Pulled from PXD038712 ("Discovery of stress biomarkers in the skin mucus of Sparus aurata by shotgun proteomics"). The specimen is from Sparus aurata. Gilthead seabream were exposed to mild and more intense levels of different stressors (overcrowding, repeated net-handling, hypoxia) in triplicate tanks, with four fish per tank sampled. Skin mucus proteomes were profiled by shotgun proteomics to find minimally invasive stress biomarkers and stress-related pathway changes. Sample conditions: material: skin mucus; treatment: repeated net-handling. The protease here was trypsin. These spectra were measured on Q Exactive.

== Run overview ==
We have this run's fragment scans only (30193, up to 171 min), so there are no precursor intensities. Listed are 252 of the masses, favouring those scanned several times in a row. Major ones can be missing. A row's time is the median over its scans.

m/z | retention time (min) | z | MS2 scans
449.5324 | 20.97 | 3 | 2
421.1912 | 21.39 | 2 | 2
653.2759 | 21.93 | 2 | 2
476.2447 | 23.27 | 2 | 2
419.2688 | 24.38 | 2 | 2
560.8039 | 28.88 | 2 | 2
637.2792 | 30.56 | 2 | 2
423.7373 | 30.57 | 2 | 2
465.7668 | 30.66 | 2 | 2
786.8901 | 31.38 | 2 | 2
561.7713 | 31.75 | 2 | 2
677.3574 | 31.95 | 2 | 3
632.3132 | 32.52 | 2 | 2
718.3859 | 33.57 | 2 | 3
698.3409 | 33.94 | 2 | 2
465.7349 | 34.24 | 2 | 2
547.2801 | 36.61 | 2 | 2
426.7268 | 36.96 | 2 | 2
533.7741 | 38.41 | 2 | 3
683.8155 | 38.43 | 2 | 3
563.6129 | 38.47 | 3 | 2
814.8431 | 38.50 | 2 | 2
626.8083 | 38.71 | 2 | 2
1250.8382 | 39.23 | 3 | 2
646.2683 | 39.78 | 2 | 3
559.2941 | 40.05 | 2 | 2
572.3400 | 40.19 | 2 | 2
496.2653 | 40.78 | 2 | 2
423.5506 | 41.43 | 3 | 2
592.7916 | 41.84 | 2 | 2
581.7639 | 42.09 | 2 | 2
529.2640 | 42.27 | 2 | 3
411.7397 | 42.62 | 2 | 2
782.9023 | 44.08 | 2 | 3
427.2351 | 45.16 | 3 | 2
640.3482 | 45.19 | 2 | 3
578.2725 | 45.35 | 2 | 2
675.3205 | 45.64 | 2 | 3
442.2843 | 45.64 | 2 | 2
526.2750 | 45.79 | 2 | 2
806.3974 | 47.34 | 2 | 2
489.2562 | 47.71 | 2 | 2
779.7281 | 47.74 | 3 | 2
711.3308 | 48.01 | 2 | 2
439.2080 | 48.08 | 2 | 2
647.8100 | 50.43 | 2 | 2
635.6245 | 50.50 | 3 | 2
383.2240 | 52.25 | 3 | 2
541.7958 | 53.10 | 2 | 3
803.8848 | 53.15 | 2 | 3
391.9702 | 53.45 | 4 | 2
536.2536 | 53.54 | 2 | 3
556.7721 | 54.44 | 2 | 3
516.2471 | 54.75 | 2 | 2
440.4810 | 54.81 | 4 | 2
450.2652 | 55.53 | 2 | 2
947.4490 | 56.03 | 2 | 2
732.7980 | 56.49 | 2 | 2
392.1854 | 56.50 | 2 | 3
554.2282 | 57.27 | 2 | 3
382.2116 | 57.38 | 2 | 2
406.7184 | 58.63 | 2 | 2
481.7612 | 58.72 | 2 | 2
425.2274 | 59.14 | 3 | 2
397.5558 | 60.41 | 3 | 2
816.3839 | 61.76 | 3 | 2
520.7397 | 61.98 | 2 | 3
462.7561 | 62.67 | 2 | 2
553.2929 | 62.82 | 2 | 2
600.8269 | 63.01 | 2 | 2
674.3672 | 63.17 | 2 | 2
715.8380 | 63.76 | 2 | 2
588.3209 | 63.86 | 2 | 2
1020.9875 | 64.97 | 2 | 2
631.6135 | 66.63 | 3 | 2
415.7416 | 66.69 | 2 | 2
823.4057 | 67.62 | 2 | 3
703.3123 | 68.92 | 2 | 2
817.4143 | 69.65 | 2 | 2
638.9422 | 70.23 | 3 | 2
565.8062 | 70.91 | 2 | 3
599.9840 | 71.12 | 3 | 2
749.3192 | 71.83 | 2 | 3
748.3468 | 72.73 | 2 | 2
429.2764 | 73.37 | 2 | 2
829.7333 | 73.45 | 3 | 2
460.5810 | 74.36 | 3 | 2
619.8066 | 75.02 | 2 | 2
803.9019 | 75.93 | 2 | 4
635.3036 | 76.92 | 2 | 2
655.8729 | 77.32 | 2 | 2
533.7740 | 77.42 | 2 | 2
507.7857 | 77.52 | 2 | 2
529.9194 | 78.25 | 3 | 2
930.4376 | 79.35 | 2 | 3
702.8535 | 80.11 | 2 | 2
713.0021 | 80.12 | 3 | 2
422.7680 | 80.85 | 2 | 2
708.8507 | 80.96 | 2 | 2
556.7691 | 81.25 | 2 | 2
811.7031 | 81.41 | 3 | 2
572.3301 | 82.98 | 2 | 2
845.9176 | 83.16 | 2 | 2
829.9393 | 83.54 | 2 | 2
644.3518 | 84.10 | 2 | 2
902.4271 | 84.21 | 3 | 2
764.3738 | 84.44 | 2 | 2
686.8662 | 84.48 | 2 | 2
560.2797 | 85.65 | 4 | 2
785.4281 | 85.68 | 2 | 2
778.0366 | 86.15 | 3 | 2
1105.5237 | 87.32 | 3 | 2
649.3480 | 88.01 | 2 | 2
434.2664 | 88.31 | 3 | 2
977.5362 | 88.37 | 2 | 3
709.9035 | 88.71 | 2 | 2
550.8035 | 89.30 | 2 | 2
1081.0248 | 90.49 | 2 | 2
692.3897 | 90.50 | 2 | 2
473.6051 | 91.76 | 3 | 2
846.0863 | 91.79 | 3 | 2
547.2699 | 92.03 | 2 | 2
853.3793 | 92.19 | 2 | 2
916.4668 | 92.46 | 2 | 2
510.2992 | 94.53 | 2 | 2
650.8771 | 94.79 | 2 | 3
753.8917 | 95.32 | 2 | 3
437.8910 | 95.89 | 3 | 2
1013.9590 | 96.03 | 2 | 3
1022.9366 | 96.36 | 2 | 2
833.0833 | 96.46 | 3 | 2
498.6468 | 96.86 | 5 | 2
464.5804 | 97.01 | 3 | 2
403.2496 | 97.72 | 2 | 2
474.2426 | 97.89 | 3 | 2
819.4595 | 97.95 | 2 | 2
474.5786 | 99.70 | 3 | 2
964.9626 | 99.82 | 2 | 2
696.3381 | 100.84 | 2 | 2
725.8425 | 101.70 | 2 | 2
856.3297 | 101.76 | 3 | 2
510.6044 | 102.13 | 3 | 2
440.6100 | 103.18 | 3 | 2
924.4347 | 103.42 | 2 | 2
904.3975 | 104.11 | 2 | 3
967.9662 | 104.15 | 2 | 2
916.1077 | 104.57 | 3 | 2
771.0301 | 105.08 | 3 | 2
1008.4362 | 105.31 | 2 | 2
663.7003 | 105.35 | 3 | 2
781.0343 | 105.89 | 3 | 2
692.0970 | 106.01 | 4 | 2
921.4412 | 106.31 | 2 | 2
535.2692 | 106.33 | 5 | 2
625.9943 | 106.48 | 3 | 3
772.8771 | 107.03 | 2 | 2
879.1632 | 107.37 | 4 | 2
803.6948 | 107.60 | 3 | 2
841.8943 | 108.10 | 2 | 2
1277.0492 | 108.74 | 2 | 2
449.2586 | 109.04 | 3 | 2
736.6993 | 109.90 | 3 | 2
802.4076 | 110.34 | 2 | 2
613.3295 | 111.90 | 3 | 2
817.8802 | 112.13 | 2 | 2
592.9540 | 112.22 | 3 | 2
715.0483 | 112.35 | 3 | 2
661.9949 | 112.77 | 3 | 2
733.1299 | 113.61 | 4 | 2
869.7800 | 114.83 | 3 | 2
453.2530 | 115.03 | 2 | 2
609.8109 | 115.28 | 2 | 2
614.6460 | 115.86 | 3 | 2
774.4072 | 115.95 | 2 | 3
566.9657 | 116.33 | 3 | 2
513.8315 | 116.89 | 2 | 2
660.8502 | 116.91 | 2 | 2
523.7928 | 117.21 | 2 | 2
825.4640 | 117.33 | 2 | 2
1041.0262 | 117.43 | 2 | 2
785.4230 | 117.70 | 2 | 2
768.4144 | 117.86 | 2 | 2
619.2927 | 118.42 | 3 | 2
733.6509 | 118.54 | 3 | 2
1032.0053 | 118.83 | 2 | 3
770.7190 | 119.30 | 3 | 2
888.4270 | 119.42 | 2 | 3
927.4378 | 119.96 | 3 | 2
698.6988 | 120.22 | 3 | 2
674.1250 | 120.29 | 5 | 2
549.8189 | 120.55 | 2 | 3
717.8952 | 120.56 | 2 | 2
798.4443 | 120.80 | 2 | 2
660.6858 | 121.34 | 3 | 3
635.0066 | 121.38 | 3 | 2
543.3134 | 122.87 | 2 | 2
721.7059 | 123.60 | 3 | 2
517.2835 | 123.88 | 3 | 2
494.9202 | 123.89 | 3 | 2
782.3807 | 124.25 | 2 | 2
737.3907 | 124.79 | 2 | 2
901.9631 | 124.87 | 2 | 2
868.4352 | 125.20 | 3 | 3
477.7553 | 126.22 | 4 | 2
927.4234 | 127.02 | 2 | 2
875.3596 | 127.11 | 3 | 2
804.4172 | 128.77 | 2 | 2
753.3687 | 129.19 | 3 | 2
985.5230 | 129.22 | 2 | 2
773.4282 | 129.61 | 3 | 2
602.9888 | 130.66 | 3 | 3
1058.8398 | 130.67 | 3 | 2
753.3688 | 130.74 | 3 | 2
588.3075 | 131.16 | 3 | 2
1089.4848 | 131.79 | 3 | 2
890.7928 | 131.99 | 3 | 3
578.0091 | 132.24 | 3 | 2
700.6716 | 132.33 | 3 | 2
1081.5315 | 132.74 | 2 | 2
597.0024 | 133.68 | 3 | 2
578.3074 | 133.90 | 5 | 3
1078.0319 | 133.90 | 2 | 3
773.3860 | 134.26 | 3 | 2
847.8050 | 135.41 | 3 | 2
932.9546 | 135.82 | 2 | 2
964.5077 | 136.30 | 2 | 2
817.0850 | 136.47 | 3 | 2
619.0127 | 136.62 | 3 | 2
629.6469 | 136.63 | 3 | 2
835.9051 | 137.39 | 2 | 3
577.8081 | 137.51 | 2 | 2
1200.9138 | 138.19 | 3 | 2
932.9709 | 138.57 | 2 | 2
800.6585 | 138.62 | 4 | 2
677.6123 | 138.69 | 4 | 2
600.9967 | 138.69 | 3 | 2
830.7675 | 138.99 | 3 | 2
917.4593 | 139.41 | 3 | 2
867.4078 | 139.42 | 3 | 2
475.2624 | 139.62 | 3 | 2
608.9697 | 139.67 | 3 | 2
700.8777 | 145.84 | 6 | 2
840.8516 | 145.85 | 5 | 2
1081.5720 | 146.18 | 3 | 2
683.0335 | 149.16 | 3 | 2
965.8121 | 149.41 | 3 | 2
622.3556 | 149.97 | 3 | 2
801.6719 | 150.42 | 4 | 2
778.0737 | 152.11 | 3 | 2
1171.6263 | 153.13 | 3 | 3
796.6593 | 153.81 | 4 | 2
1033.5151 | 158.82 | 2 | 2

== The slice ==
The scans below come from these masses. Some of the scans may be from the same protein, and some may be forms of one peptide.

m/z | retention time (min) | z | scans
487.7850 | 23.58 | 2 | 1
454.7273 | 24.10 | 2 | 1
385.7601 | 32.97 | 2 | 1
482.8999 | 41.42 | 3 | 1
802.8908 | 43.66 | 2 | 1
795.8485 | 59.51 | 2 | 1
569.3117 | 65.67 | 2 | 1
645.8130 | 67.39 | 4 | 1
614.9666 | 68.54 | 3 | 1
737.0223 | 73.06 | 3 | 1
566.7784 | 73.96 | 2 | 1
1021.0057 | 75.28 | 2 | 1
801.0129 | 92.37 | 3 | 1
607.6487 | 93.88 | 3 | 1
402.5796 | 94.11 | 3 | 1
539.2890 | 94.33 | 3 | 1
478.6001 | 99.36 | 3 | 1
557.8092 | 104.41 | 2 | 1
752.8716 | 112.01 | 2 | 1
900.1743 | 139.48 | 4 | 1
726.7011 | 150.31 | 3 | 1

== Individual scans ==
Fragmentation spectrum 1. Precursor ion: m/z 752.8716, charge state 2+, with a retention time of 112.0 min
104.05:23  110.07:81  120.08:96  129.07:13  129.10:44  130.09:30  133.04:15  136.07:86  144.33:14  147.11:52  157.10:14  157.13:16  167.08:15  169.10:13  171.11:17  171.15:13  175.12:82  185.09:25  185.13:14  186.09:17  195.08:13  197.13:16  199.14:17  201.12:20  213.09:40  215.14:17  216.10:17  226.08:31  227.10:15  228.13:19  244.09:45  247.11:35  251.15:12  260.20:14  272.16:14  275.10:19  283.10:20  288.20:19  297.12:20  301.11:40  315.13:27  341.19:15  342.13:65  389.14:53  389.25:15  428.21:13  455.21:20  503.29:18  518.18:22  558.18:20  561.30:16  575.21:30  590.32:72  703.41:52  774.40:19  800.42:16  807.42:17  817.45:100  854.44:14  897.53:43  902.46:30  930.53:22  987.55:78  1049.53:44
Peak annotations: 175.12 = y1; 288.20 = y2; 389.25 = y3; 503.29 = y4; 590.32 = y5; 703.41 = y6; 817.45 = y7; 930.53 = y8; 987.55 = y9; 275.10 = b2; 389.14 = b3; 518.18 = b4; 575.21 = b5; 800.42 = y7-NH3; 558.18 = b5-NH3; 247.11 = a2; 283.10 = int(NEG-H2O); 301.11 = int(NEG); 136.07 = imm Y
Peptide candidates:
  [Gln->pyro-Glu]-QYNEGLNLSNTIR | secure, 99%
Source protein: RNA helicase (IFIH1, A0A671Y2L6)

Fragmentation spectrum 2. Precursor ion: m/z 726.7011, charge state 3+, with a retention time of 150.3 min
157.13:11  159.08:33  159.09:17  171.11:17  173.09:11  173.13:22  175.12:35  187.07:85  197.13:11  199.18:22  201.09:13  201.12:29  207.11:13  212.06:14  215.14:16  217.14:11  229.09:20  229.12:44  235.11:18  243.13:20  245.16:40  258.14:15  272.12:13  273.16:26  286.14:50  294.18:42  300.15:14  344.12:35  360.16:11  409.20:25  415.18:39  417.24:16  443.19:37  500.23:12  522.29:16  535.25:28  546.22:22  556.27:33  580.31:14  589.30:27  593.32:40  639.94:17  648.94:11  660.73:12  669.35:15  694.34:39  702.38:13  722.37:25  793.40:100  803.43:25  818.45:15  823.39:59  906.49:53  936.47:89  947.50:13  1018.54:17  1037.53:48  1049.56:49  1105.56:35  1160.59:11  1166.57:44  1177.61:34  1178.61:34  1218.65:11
Peak annotations: 175.12 = y1; 417.24 = y3; 580.31 = y4; 694.34 = y5; 823.39 = y6; 936.47 = y7; 1049.56 = y8; 1177.61 = y9; 229.09 = b2; 344.12 = b3; 443.19 = b4; 556.27 = b5; 669.35 = b6; 1160.59 = y9-NH3; 212.06 = b2-NH3; 1178.61 = y9 isotope
Peptide candidates:
  NNDVIIC[Carbamidomethyl]TAQILENYLER | secure, 99%
Source protein: RNA helicase (IFIH1, A0A671Y2L6)

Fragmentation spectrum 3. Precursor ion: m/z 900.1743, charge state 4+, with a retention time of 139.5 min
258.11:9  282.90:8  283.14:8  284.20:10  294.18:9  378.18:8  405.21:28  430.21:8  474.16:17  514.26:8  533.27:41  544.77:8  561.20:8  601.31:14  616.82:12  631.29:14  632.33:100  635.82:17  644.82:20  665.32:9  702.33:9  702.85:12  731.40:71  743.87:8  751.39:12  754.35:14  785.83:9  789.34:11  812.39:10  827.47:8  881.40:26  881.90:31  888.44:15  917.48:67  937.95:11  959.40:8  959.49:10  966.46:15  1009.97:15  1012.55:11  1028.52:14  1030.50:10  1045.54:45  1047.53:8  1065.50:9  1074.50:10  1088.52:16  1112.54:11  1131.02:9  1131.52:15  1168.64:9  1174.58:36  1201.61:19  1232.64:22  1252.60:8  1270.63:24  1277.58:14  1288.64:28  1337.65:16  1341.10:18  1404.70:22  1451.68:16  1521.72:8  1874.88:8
Peak annotations: 405.21 = y3; 533.27 = y4; 632.33 = y5; 731.40 = y6; 917.48 = y7; 1045.54 = y8; 1174.58 = y9; 1337.65 = y10; 1451.68 = y11; 430.21 = b4; 751.39 = b7; 888.44 = b8; 959.49 = b9; 1088.52 = b10; 544.77 = b10++; 1201.61 = b11; 601.31 = b11++; 1288.64 = b12; 644.82 = b12++; 743.87 = b14++; 881.40 = b16++; 1874.88 = b17; 937.95 = b17++; 966.46 = b18++; 1009.97 = b19++; 1131.02 = b21++; 754.35 = b21+++; 1341.10 = b24++; 1028.52 = y8-NH3; 514.26 = y8-H2O++; 1270.63 = b12-H2O; 635.82 = b12-H2O++; 258.11 = int(EQ); 474.16 = int(PTC[Carbamidomethyl]D); 881.90 = b16++ isotope; 1131.52 = b21++ isotope
Peptide candidates:
  IMNAIHAHAELSPTC[Carbamidomethyl]DLGSQNYEQWVVQTER | secure, 99%
Source protein: RNA helicase (IFIH1, A0A671Y2L6)

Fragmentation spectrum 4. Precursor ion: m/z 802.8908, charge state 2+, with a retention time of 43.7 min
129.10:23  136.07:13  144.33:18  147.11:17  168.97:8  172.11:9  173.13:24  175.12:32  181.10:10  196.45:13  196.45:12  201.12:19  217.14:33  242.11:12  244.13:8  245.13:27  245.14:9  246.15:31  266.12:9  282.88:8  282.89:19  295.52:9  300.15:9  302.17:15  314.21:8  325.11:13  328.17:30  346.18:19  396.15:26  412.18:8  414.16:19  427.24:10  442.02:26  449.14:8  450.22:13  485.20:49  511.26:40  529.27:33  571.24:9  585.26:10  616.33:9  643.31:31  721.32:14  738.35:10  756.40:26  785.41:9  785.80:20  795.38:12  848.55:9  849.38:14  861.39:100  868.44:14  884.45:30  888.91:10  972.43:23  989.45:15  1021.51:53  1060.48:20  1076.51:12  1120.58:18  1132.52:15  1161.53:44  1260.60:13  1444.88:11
Peak annotations: 175.12 = y1; 246.15 = y2; 529.27 = y5; 643.31 = y6; 756.40 = y7; 884.45 = y8; 1021.51 = y9; 511.26 = y9++; 1120.58 = y10; 414.16 = b5; 485.20 = b6; 721.32 = b8; 849.38 = b9; 1076.51 = b11; 325.11 = b4-H2O; 396.15 = b5-H2O
Peptide candidates:
  [Gln->pyro-Glu]-QSGSAAVHQLNPGEAR | secure, 99%
Source protein: Vacuolar protein sorting 13 homolog C (VPS13C, A0A671VVB0)

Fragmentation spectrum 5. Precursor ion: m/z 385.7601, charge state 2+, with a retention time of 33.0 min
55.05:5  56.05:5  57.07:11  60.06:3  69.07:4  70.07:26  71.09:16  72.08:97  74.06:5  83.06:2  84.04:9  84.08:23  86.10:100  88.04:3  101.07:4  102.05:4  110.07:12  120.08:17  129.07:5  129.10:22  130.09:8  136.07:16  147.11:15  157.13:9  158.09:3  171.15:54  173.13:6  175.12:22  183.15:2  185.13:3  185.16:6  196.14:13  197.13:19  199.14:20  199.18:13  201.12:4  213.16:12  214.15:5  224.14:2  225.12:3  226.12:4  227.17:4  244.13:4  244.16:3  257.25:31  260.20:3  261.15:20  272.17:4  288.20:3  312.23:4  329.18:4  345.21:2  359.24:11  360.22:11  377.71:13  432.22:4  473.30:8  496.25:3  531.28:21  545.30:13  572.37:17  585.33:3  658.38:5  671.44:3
Peak annotations: 147.11 = y1; 261.15 = y2; 360.22 = y3; 473.30 = y4; 572.37 = y5; 671.44 = y6; 199.14 = b2; 129.10 = y1-H2O; 130.09 = y1-NH3; 244.13 = y2-NH3; 171.15 = a2; 185.16 = int(VL-CO); 213.16 = int(VL); 312.23 = int(VVL); 72.08 = imm V; 84.08 = imm K-NH3; 86.10 = imm L/I
Peptide candidates:
  VVVLVNK | secure, 99%
Source protein: RNA helicase (IFIH1, A0A671Y2L6)

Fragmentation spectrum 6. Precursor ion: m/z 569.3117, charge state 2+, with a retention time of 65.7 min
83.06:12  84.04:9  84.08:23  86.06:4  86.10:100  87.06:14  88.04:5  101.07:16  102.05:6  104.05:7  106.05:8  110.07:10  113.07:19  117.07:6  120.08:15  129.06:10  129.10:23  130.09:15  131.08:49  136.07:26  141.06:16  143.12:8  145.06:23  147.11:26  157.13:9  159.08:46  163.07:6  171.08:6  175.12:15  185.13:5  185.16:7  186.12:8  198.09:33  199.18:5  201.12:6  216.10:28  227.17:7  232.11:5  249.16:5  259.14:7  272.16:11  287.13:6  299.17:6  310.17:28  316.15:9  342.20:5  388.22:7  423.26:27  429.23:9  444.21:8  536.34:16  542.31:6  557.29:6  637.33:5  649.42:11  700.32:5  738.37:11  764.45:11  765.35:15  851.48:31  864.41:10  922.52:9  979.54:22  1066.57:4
Peak annotations: 147.11 = y1; 310.17 = y2; 423.26 = y3; 536.34 = y4; 649.42 = y5; 764.45 = y6; 851.48 = y7; 922.52 = y8; 979.54 = y9; 1066.57 = y10; 159.08 = b2; 216.10 = b3; 287.13 = b4; 129.10 = y1-H2O; 130.09 = y1-NH3; 141.06 = b2-H2O; 198.09 = b3-H2O; 131.08 = a2; 259.14 = a4; 101.07 = int(GA-CO); 117.07 = int(SG-CO); 129.06 = int(GA); 145.06 = int(SG); 199.18 = int(II-CO); 227.17 = int(II); 316.15 = int(SDI); 342.20 = int(DII); 429.23 = int(SDII); 84.08 = imm K-NH3; 86.10 = imm L/I; 88.04 = imm D; 136.07 = imm Y
Peptide candidates:
  ASGASDIILYK | secure, 99%
Source protein: Elongation factor 1-beta (FARSB, A0A671XBF5)

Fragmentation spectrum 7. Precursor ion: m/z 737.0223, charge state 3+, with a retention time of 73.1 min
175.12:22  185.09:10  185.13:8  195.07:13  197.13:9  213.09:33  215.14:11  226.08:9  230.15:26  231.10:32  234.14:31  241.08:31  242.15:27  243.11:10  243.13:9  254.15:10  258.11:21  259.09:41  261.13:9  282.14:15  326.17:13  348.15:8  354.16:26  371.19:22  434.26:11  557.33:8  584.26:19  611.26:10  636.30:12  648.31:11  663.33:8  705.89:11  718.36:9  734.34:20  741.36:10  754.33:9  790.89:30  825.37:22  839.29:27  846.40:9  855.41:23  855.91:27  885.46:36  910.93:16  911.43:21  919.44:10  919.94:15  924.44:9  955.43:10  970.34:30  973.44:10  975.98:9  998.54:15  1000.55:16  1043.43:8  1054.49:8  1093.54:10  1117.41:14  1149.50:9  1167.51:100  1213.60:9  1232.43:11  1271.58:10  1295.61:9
Peak annotations: 234.14 = y2; 434.26 = y4; 663.33 = y6; 955.43 = y8; 1167.51 = y10; 584.26 = y10++; 1295.61 = y11; 648.31 = y11++; 734.34 = y13++; 790.89 = y14++; 855.41 = y15++; 919.44 = y16++; 975.98 = y17++; 259.09 = b2; 1149.50 = y10-H2O; 846.40 = y15-H2O++; 910.93 = y16-NH3++; 241.08 = b2-H2O; 354.16 = b3-H2O; 611.26 = b5-H2O; 231.10 = a2; 185.09 = int(PD-CO); 185.13 = int(LA); 213.09 = int(PD); 215.14 = int(EL-CO); 230.15 = int(TK); 242.15 = int(LQ); 243.13 = int(EL); 258.11 = int(QE); 371.19 = int(ELQ); 855.91 = y15++ isotope; 911.43 = y16-NH3++ isotope; 919.94 = y16++ isotope
Peptide candidates:
  EELQELATKPDYENDSLSK | secure, 99%
Source protein: RNA helicase (IFIH1, A0A671Y2L6)
Likely interfering peptide: GANDFMC[Carbamidomethyl]DEMER (2+), giving 175.12 = y1; 243.11 = b3; 839.29 = y6; 970.34 = y7; 1117.41 = y8; 1232.43 = y9

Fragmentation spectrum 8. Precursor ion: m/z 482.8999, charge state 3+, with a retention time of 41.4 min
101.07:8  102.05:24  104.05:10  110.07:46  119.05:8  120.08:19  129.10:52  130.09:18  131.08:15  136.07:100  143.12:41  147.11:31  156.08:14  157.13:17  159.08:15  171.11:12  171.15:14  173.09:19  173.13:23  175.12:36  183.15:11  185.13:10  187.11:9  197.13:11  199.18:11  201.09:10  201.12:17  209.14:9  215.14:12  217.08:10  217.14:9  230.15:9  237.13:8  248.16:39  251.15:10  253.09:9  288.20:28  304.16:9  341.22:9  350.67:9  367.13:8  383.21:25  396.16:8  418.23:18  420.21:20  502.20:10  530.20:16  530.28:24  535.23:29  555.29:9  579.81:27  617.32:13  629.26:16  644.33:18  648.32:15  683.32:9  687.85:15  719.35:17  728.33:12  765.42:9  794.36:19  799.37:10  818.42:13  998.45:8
Peak annotations: 147.11 = y1; 248.16 = y2; 420.21 = y4; 535.23 = y5; 648.32 = y6; 719.35 = y7; 818.42 = y8; 530.20 = b4; 629.26 = b5; 728.33 = b6; 799.37 = b7; 129.10 = y1-H2O; 130.09 = y1-NH3; 230.15 = y2-H2O; 173.09 = y3-H2O++; 502.20 = a4; 367.13 = int(NDH); 110.07 = imm H; 136.07 = imm Y
Peptide candidates:
  YNDHVVALDGDTK | secure, 99%
Source protein: Transketolase (TKT, A0A671VZ43)

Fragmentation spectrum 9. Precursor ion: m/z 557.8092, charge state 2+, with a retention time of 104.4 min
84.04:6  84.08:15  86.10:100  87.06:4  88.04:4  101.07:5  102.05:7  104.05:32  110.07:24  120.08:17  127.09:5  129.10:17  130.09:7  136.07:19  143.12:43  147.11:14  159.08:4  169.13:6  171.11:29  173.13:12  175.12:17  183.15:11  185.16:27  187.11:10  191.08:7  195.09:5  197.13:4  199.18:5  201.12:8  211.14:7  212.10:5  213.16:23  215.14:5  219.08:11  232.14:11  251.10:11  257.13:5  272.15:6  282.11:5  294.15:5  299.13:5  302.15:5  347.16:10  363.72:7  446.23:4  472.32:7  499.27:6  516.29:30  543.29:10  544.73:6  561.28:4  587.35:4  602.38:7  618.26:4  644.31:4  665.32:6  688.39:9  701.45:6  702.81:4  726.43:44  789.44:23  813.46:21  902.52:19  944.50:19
Peak annotations: 175.12 = y1; 516.29 = y4; 726.43 = y6; 363.72 = y6++; 813.46 = y7; 944.50 = y8; 171.11 = b2; 302.15 = b3; 499.27 = y4-NH3; 143.12 = a2; 183.15 = int(PI-CO); 191.08 = int(MS-CO); 211.14 = int(PI); 219.08 = int(MS); 86.10 = imm L/I; 104.05 = imm M
Peptide candidates:
  AVMSPIPMLR | secure, 99%
Source protein: 5'-3' exoribonuclease (XRN2, A0A671WZZ8)

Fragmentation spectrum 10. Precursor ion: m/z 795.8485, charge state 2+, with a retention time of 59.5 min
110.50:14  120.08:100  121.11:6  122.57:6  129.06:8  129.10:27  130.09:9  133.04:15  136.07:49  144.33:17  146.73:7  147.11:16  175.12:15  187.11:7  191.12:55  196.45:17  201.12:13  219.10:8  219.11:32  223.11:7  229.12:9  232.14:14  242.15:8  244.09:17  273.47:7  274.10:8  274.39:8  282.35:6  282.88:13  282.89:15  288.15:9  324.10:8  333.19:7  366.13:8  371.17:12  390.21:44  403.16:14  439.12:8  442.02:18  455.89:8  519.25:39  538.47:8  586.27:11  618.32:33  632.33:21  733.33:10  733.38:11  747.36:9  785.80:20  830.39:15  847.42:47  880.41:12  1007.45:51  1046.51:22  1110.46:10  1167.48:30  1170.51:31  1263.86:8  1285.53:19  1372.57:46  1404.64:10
Peak annotations: 175.12 = y1; 232.14 = y2; 333.19 = y3; 390.21 = y4; 519.25 = y5; 632.33 = y6; 733.38 = y7; 847.42 = y8; 1007.45 = y9; 1170.51 = y10; 1285.53 = y11; 1372.57 = y12; 219.11 = b2; 830.39 = y8-NH3; 403.16 = b4-H2O; 191.12 = a2; 274.10 = int(ASD); 324.10 = int(YC[Carbamidomethyl]); 366.13 = int(SDY); 439.12 = int(DYC[Carbamidomethyl]); 120.08 = imm F; 133.04 = imm C(cam); 136.07 = imm Y
Peptide candidates:
  FASDYC[Carbamidomethyl]NTIEGTGR | secure, 99%
Source protein: Dynamin-1-like protein (si:dkey-32e23.4, A0A671V8N8)

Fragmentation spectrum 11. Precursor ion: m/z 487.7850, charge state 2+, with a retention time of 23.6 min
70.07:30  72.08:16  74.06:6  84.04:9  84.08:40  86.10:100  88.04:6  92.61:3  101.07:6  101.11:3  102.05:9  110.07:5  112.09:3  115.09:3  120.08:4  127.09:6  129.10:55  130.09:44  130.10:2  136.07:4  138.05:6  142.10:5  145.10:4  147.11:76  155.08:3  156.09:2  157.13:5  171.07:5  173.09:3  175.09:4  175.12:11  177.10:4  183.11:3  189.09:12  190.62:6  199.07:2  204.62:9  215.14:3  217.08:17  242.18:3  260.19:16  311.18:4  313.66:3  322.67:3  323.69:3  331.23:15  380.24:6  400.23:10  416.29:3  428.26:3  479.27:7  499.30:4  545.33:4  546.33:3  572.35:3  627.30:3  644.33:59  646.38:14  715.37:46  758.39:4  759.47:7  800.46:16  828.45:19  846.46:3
Peak annotations: 147.11 = y1; 260.19 = y2; 331.23 = y3; 428.26 = b4; 644.33 = b6; 322.67 = b6++; 715.37 = b7; 828.45 = b8; 129.10 = y1-H2O; 130.09 = y1-NH3; 242.18 = y2-H2O; 627.30 = b6-NH3; 313.66 = b6-H2O++; 800.46 = a8; 479.27 = precursor-NH3++; 145.10 = int(TA-CO); 155.08 = int(TA-H2O); 173.09 = int(TA); 72.08 = imm V; 74.06 = imm T; 84.08 = imm K-NH3; 86.10 = imm L/I; 88.04 = imm D; 101.11 = imm K; 112.09 = imm R-NH3
Peptide candidates:
  RVTATDALK | secure, 99%
Source protein: calcium/calmodulin-dependent protein kinase (camk2d1, A0A671Y6M3)
Likely interfering peptide: SEITEIKR (2+), giving 175.12 = y1; 217.08 = b2; 416.29 = y3; 545.33 = y4; 646.38 = y5; 759.47 = y6

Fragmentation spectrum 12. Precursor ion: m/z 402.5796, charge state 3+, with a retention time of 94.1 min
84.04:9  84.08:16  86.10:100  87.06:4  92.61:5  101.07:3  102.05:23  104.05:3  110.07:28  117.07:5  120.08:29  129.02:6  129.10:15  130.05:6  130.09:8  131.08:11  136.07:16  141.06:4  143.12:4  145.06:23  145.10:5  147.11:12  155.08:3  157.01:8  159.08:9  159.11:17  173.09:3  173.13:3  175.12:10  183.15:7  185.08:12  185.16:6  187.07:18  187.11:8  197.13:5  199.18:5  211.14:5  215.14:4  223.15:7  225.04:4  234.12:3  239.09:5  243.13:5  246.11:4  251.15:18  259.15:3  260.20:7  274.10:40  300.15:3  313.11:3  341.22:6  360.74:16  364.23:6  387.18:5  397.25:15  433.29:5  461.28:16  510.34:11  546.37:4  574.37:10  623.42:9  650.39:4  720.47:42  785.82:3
Peak annotations: 147.11 = y1; 260.20 = y2; 397.25 = y3; 510.34 = y4; 623.42 = y5; 720.47 = y6; 360.74 = y6++; 187.11 = b2; 129.10 = y1-H2O; 130.09 = y1-NH3; 159.11 = a2; 274.10 = int(SGE); 300.15 = int(GEL); 364.23 = int(LLH); 387.18 = int(SGEL); 461.28 = int(PLLH); 574.37 = int(PLLHI); 84.04 = imm E-H2O; 84.08 = imm K-NH3; 86.10 = imm L/I; 102.05 = imm E; 110.07 = imm H
Peptide candidates:
  VSGELPLLHIK | secure, 99%
Source protein: Vacuolar protein sorting 13 homolog C (VPS13C, A0A671VVB0)

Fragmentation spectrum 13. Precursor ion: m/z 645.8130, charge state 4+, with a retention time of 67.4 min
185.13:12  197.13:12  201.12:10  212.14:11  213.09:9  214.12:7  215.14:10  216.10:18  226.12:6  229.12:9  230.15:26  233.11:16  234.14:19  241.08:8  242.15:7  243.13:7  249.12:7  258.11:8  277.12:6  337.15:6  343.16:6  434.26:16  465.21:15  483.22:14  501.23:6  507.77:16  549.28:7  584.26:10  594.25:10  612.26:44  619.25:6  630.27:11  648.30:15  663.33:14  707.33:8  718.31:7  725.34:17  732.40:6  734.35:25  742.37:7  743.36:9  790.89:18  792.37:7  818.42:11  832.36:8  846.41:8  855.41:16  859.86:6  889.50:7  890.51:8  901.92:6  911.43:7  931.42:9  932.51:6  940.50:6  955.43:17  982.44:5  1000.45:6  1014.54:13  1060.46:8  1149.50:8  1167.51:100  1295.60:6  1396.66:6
Relative to scan 7, the neutral mass is about 371.18 Da heavier. Shared peaks include that scan's y8, y10, y10++, y11, y11++, y13++, y14++ and y15++. Moved by the same mass: scan 7's b2 to 630.27 (b5 here).
Peak annotations: 234.14 = y2; 434.26 = y4; 549.28 = y5; 663.33 = y6; 792.37 = y7; 955.43 = y8; 1167.51 = y10; 584.26 = y10++; 1295.60 = y11; 648.30 = y11++; 1396.66 = y12; 734.35 = y13++; 790.89 = y14++; 855.41 = y15++; 501.23 = b4; 630.27 = b5; 743.36 = b6; 1000.45 = b8; 1149.50 = y10-H2O; 846.41 = y15-H2O++; 483.22 = b4-H2O; 612.26 = b5-H2O; 725.34 = b6-H2O; 982.44 = b8-H2O; 216.10 = a2; 185.13 = int(LA); 201.12 = int(SL); 212.14 = int(TK-H2O); 213.09 = int(PD); 215.14 = int(EL-CO); 230.15 = int(TK); 242.15 = int(LQ); 243.13 = int(EL); 258.11 = int(QE)
Peptide candidates:
  ENKEELQELATKPDYENDSLSK | secure, 99%
Source protein: RNA helicase (IFIH1, A0A671Y2L6)

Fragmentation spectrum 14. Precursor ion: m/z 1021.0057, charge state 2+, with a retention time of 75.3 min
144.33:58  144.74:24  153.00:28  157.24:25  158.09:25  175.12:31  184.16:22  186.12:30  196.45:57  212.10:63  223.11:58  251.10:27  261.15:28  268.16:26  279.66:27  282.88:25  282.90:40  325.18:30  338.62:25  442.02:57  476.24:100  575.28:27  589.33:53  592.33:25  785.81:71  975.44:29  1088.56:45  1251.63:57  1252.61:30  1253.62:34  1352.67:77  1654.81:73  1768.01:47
Peak annotations: 261.15 = y2; 476.24 = y4; 589.33 = y5; 1088.56 = y10; 1251.63 = y11; 1352.67 = y12; 251.10 = b2; 223.11 = a2; 325.18 = int(PNL)
Peptide candidates:
  SYNPNLTYNSGQIITNNK | probable, 90%
Source protein: GTPase IMAP family member 4-like (LOC115589376, A0A671XKE0)

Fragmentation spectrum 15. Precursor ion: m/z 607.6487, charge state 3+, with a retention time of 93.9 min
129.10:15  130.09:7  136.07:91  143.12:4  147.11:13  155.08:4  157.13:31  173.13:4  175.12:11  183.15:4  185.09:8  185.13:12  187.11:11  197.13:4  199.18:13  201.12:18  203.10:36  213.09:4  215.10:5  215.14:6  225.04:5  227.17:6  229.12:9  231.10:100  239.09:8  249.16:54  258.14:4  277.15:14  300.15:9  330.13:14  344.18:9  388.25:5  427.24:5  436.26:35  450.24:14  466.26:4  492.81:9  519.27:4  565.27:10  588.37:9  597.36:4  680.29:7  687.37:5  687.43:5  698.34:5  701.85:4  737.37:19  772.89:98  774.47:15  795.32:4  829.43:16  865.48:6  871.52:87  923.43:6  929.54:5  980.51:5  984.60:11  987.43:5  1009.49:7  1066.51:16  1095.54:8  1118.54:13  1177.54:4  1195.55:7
Peak annotations: 175.12 = y1; 450.24 = y3; 565.27 = y4; 680.29 = y5; 795.32 = y6; 1118.54 = y9; 701.85 = y11++; 737.37 = y12++; 772.89 = y13++; 829.43 = y14++; 277.15 = b2; 249.16 = a2; 427.24 = int(AAQR); 136.07 = imm Y
Peptide candidates:
  YLAAQRPLLDDDQFR | secure, 99%
Source protein: Carnitine O-palmitoyltransferase 2, mitochondrial (CPT2, A0A671UYL3)
Likely interfering peptide: TELPSVSLLQK (2+), giving 147.11 = y1; 231.10 = b2; 344.18 = b3; 388.25 = y3; 588.37 = y5; 687.43 = y6; 774.47 = y7; 871.52 = y8; 984.60 = y9

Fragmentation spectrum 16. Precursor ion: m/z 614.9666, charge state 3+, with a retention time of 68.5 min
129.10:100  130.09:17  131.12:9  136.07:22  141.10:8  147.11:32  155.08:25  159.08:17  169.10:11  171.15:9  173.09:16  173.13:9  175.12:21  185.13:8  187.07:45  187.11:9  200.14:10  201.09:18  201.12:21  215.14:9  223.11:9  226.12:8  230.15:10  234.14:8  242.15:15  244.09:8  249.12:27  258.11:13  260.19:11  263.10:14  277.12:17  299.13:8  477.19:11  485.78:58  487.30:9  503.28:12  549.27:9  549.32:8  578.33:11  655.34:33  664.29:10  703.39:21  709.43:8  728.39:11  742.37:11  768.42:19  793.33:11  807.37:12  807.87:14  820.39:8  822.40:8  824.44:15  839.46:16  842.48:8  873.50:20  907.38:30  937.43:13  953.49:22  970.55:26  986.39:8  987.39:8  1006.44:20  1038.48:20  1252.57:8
Peak annotations: 147.11 = y1; 578.33 = y4; 822.40 = y6; 937.43 = y7; 1038.48 = y8; 1252.57 = y10; 807.37 = y13++; 230.15 = b2; 129.10 = y1-H2O; 130.09 = y1-NH3; 807.87 = y13++ isotope
Peptide candidates:
  TKFDVDVTDEDFRQK | probable, 90%
Source protein: 5'-3' exoribonuclease (XRN2, A0A671WZZ8)

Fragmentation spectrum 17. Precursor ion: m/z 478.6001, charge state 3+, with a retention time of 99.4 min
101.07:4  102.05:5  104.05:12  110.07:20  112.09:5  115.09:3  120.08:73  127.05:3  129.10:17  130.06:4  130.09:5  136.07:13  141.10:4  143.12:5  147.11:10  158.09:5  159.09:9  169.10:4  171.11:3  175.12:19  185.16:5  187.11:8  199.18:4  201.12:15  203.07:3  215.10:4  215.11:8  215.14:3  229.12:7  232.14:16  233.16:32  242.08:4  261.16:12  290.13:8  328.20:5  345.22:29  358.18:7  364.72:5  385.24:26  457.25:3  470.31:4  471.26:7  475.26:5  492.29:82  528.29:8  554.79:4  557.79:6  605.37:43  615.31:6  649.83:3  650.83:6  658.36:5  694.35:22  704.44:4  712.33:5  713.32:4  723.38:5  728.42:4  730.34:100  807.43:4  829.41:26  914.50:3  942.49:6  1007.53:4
Peak annotations: 175.12 = y1; 232.14 = y2; 345.22 = y3; 492.29 = y4; 605.37 = y5; 704.44 = y6; 358.18 = b3; 471.26 = b4; 528.29 = b5; 615.31 = b6; 730.34 = b7; 829.41 = b8; 942.49 = b9; 158.09 = y1-NH3; 215.11 = y2-NH3; 328.20 = y3-NH3; 475.26 = y4-NH3; 712.33 = b7-H2O; 713.32 = b7-NH3; 914.50 = a9; 143.12 = int(LG-CO); 171.11 = int(LG); 187.11 = int(DV-CO); 201.12 = int(SL); 203.07 = int(SD); 215.10 = int(DV); 233.16 = int(LF-CO); 261.16 = int(LF); 112.09 = imm R-NH3; 120.08 = imm F
Peptide candidates:
  RNSLGSDVLFIGR | secure, 99%
Source protein: 5'-3' exoribonuclease (XRN2, A0A671WZZ8)

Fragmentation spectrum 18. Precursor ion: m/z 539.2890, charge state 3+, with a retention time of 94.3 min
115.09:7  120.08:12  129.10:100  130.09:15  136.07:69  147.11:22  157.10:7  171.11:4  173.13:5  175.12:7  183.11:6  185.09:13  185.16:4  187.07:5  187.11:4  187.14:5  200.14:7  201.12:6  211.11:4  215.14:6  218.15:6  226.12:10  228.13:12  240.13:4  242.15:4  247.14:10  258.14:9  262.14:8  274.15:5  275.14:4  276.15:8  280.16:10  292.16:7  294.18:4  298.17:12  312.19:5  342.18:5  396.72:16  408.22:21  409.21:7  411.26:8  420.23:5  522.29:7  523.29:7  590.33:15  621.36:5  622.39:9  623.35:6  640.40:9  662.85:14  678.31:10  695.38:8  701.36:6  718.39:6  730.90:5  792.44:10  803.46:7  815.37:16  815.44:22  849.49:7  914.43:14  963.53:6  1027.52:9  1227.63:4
Peak annotations: 147.11 = y1; 276.15 = y2; 678.31 = y5; 815.37 = y6; 914.43 = y7; 1027.52 = y8; 1227.63 = y10; 662.85 = y11++; 292.16 = b2; 129.10 = y1-H2O; 130.09 = y1-NH3; 258.14 = y2-H2O; 274.15 = b2-H2O; 275.14 = b2-NH3; 280.16 = int(PSI-H2O); 298.17 = int(PSI); 411.26 = int(PSII); 136.07 = imm Y
Peptide candidates:
  KYPSIIVHC[Carbamidomethyl]LEEK | secure, 99%
Source protein: 5'-3' exoribonuclease (XRN2, A0A671WZZ8)
Likely interfering peptide: LNNLVLFDK (2+), giving 228.13 = b2; 262.14 = y2; 342.18 = b3; 409.21 = y3; 522.29 = y4; 621.36 = y5

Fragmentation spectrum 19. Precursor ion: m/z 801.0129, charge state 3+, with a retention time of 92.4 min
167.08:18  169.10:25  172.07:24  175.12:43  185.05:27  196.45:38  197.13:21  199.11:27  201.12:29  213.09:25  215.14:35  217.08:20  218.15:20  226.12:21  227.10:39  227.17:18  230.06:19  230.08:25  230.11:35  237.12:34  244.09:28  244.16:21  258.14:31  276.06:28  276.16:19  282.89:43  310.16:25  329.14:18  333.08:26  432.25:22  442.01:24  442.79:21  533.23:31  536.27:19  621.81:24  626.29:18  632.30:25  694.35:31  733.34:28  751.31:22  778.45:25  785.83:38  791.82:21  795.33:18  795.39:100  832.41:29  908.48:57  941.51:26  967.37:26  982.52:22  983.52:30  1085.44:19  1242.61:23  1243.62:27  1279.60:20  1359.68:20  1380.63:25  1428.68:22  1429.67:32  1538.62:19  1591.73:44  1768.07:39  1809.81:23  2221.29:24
Peak annotations: none
Peptide candidates: no reliable match
Seems to contain ions of: C[Carbamidomethyl]DGTC[Carbamidomethyl]TIYGEGNYITFDEKR (3+), giving 175.12 = y1; 276.06 = b2; 333.08 = b3; 432.25 = y3; 694.35 = y5; 908.48 = y7; 1242.61 = y10; 1428.68 = y12; 1591.73 = y13

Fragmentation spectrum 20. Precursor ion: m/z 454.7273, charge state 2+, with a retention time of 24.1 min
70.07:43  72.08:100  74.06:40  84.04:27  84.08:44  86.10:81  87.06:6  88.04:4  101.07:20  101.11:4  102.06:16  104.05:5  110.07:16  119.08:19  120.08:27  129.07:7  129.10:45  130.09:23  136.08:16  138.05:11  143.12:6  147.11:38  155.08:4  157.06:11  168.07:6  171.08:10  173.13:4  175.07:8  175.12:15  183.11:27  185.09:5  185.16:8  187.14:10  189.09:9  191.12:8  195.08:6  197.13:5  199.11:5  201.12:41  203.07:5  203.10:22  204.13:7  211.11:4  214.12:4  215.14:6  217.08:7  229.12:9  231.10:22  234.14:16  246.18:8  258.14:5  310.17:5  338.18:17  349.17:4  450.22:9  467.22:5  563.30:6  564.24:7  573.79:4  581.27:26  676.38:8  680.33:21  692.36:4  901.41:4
Peak annotations: 175.12 = y1; 338.18 = y2; 467.22 = y3; 581.27 = y4; 680.33 = y5; 229.12 = b2; 564.24 = y4-NH3; 211.11 = b2-H2O; 310.17 = b3-H2O; 102.06 = a1; 201.12 = a2; 72.08 = imm V; 84.04 = imm E-H2O; 87.06 = imm N; 136.08 = imm Y
Peptide candidates:
  EVVNEYR | secure, 98%
Source protein: RNA helicase (IFIH1, A0A671Y2L6)

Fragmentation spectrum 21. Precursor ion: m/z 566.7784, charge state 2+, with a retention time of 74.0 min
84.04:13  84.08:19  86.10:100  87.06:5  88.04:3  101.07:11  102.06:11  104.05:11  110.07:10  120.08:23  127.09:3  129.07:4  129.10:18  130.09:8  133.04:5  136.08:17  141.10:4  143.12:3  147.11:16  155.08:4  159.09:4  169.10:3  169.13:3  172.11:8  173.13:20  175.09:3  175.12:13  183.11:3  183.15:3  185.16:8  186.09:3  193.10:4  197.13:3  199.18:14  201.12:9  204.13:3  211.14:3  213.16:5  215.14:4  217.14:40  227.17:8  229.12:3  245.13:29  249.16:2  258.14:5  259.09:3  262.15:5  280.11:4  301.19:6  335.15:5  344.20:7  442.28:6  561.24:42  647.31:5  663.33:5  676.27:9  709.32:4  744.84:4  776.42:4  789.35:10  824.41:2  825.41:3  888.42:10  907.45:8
Peak annotations: 175.12 = y1; 335.15 = y2; 561.24 = y4; 676.27 = y5; 789.35 = y6; 888.42 = y7; 245.13 = b2; 344.20 = b3; 217.14 = a2; 185.16 = int(LV-CO); 201.12 = int(ID-CO); 213.16 = int(LV); 229.12 = int(ID); 84.04 = imm E-H2O; 86.10 = imm L/I; 88.04 = imm D; 102.06 = imm E; 104.05 = imm M; 133.04 = imm C(cam)
Peptide candidates:
  MLVIDPEC[Carbamidomethyl]R | secure, 99%
Source protein: Stress-activated protein kinase JNK (MAPK9, A0A671VSG3)

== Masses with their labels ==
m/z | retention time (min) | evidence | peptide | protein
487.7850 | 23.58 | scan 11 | RVTATDALK | camk2d1
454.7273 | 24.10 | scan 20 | EVVNEYR | IFIH1
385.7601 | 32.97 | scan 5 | VVVLVNK | IFIH1
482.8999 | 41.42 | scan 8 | YNDHVVALDGDTK | TKT
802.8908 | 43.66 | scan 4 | [Gln->pyro-Glu]-QSGSAAVHQLNPGEAR | VPS13C
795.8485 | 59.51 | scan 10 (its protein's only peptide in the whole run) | FASDYC[Carbamidomethyl]NTIEGTGR | si:dkey-32e23.4 (rests on one peptide)
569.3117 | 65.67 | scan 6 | ASGASDIILYK | FARSB
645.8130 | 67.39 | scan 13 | ENKEELQELATKPDYENDSLSK | IFIH1
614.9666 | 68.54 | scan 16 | TKFDVDVTDEDFRQK | XRN2
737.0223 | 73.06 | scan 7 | EELQELATKPDYENDSLSK | IFIH1
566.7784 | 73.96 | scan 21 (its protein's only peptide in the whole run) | MLVIDPEC[Carbamidomethyl]R | MAPK9 (rests on one peptide)
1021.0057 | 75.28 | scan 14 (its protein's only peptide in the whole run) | SYNPNLTYNSGQIITNNK | GTPase IMAP family member 4-like (A0A671XKE0) (rests on one peptide)
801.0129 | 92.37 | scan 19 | no label | -
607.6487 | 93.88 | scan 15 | YLAAQRPLLDDDQFR | CPT2
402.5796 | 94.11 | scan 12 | VSGELPLLHIK | VPS13C
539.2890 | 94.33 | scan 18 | KYPSIIVHC[Carbamidomethyl]LEEK | XRN2
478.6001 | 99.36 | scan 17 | RNSLGSDVLFIGR | XRN2
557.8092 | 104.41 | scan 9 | AVMSPIPMLR | XRN2
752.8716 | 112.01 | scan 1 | [Gln->pyro-Glu]-QYNEGLNLSNTIR | IFIH1
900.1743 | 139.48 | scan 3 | IMNAIHAHAELSPTC[Carbamidomethyl]DLGSQNYEQWVVQTER | IFIH1
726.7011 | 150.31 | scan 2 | NNDVIIC[Carbamidomethyl]TAQILENYLER | IFIH1

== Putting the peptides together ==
- Scans 1, 2, 3, 5, 7, 13 and 20: 7 peptides of RNA helicase (IFIH1, A0A671Y2L6). These scans cover residues 333-339, 380-397, 526-556, 575-587, 630-651 and 791-797 of its 979 residues.
- Scans 4 and 12: 2 peptides of Vacuolar protein sorting 13 homolog C (VPS13C, A0A671VVB0). These scans cover residues 760-770 and 2724-2739 of its 3432 residues.
- Scans 9, 16, 17 and 18: 4 peptides of 5'-3' exoribonuclease (XRN2, A0A671WZZ8). These scans cover residues 13-25, 535-549, 688-700 and 746-755 of its 971 residues.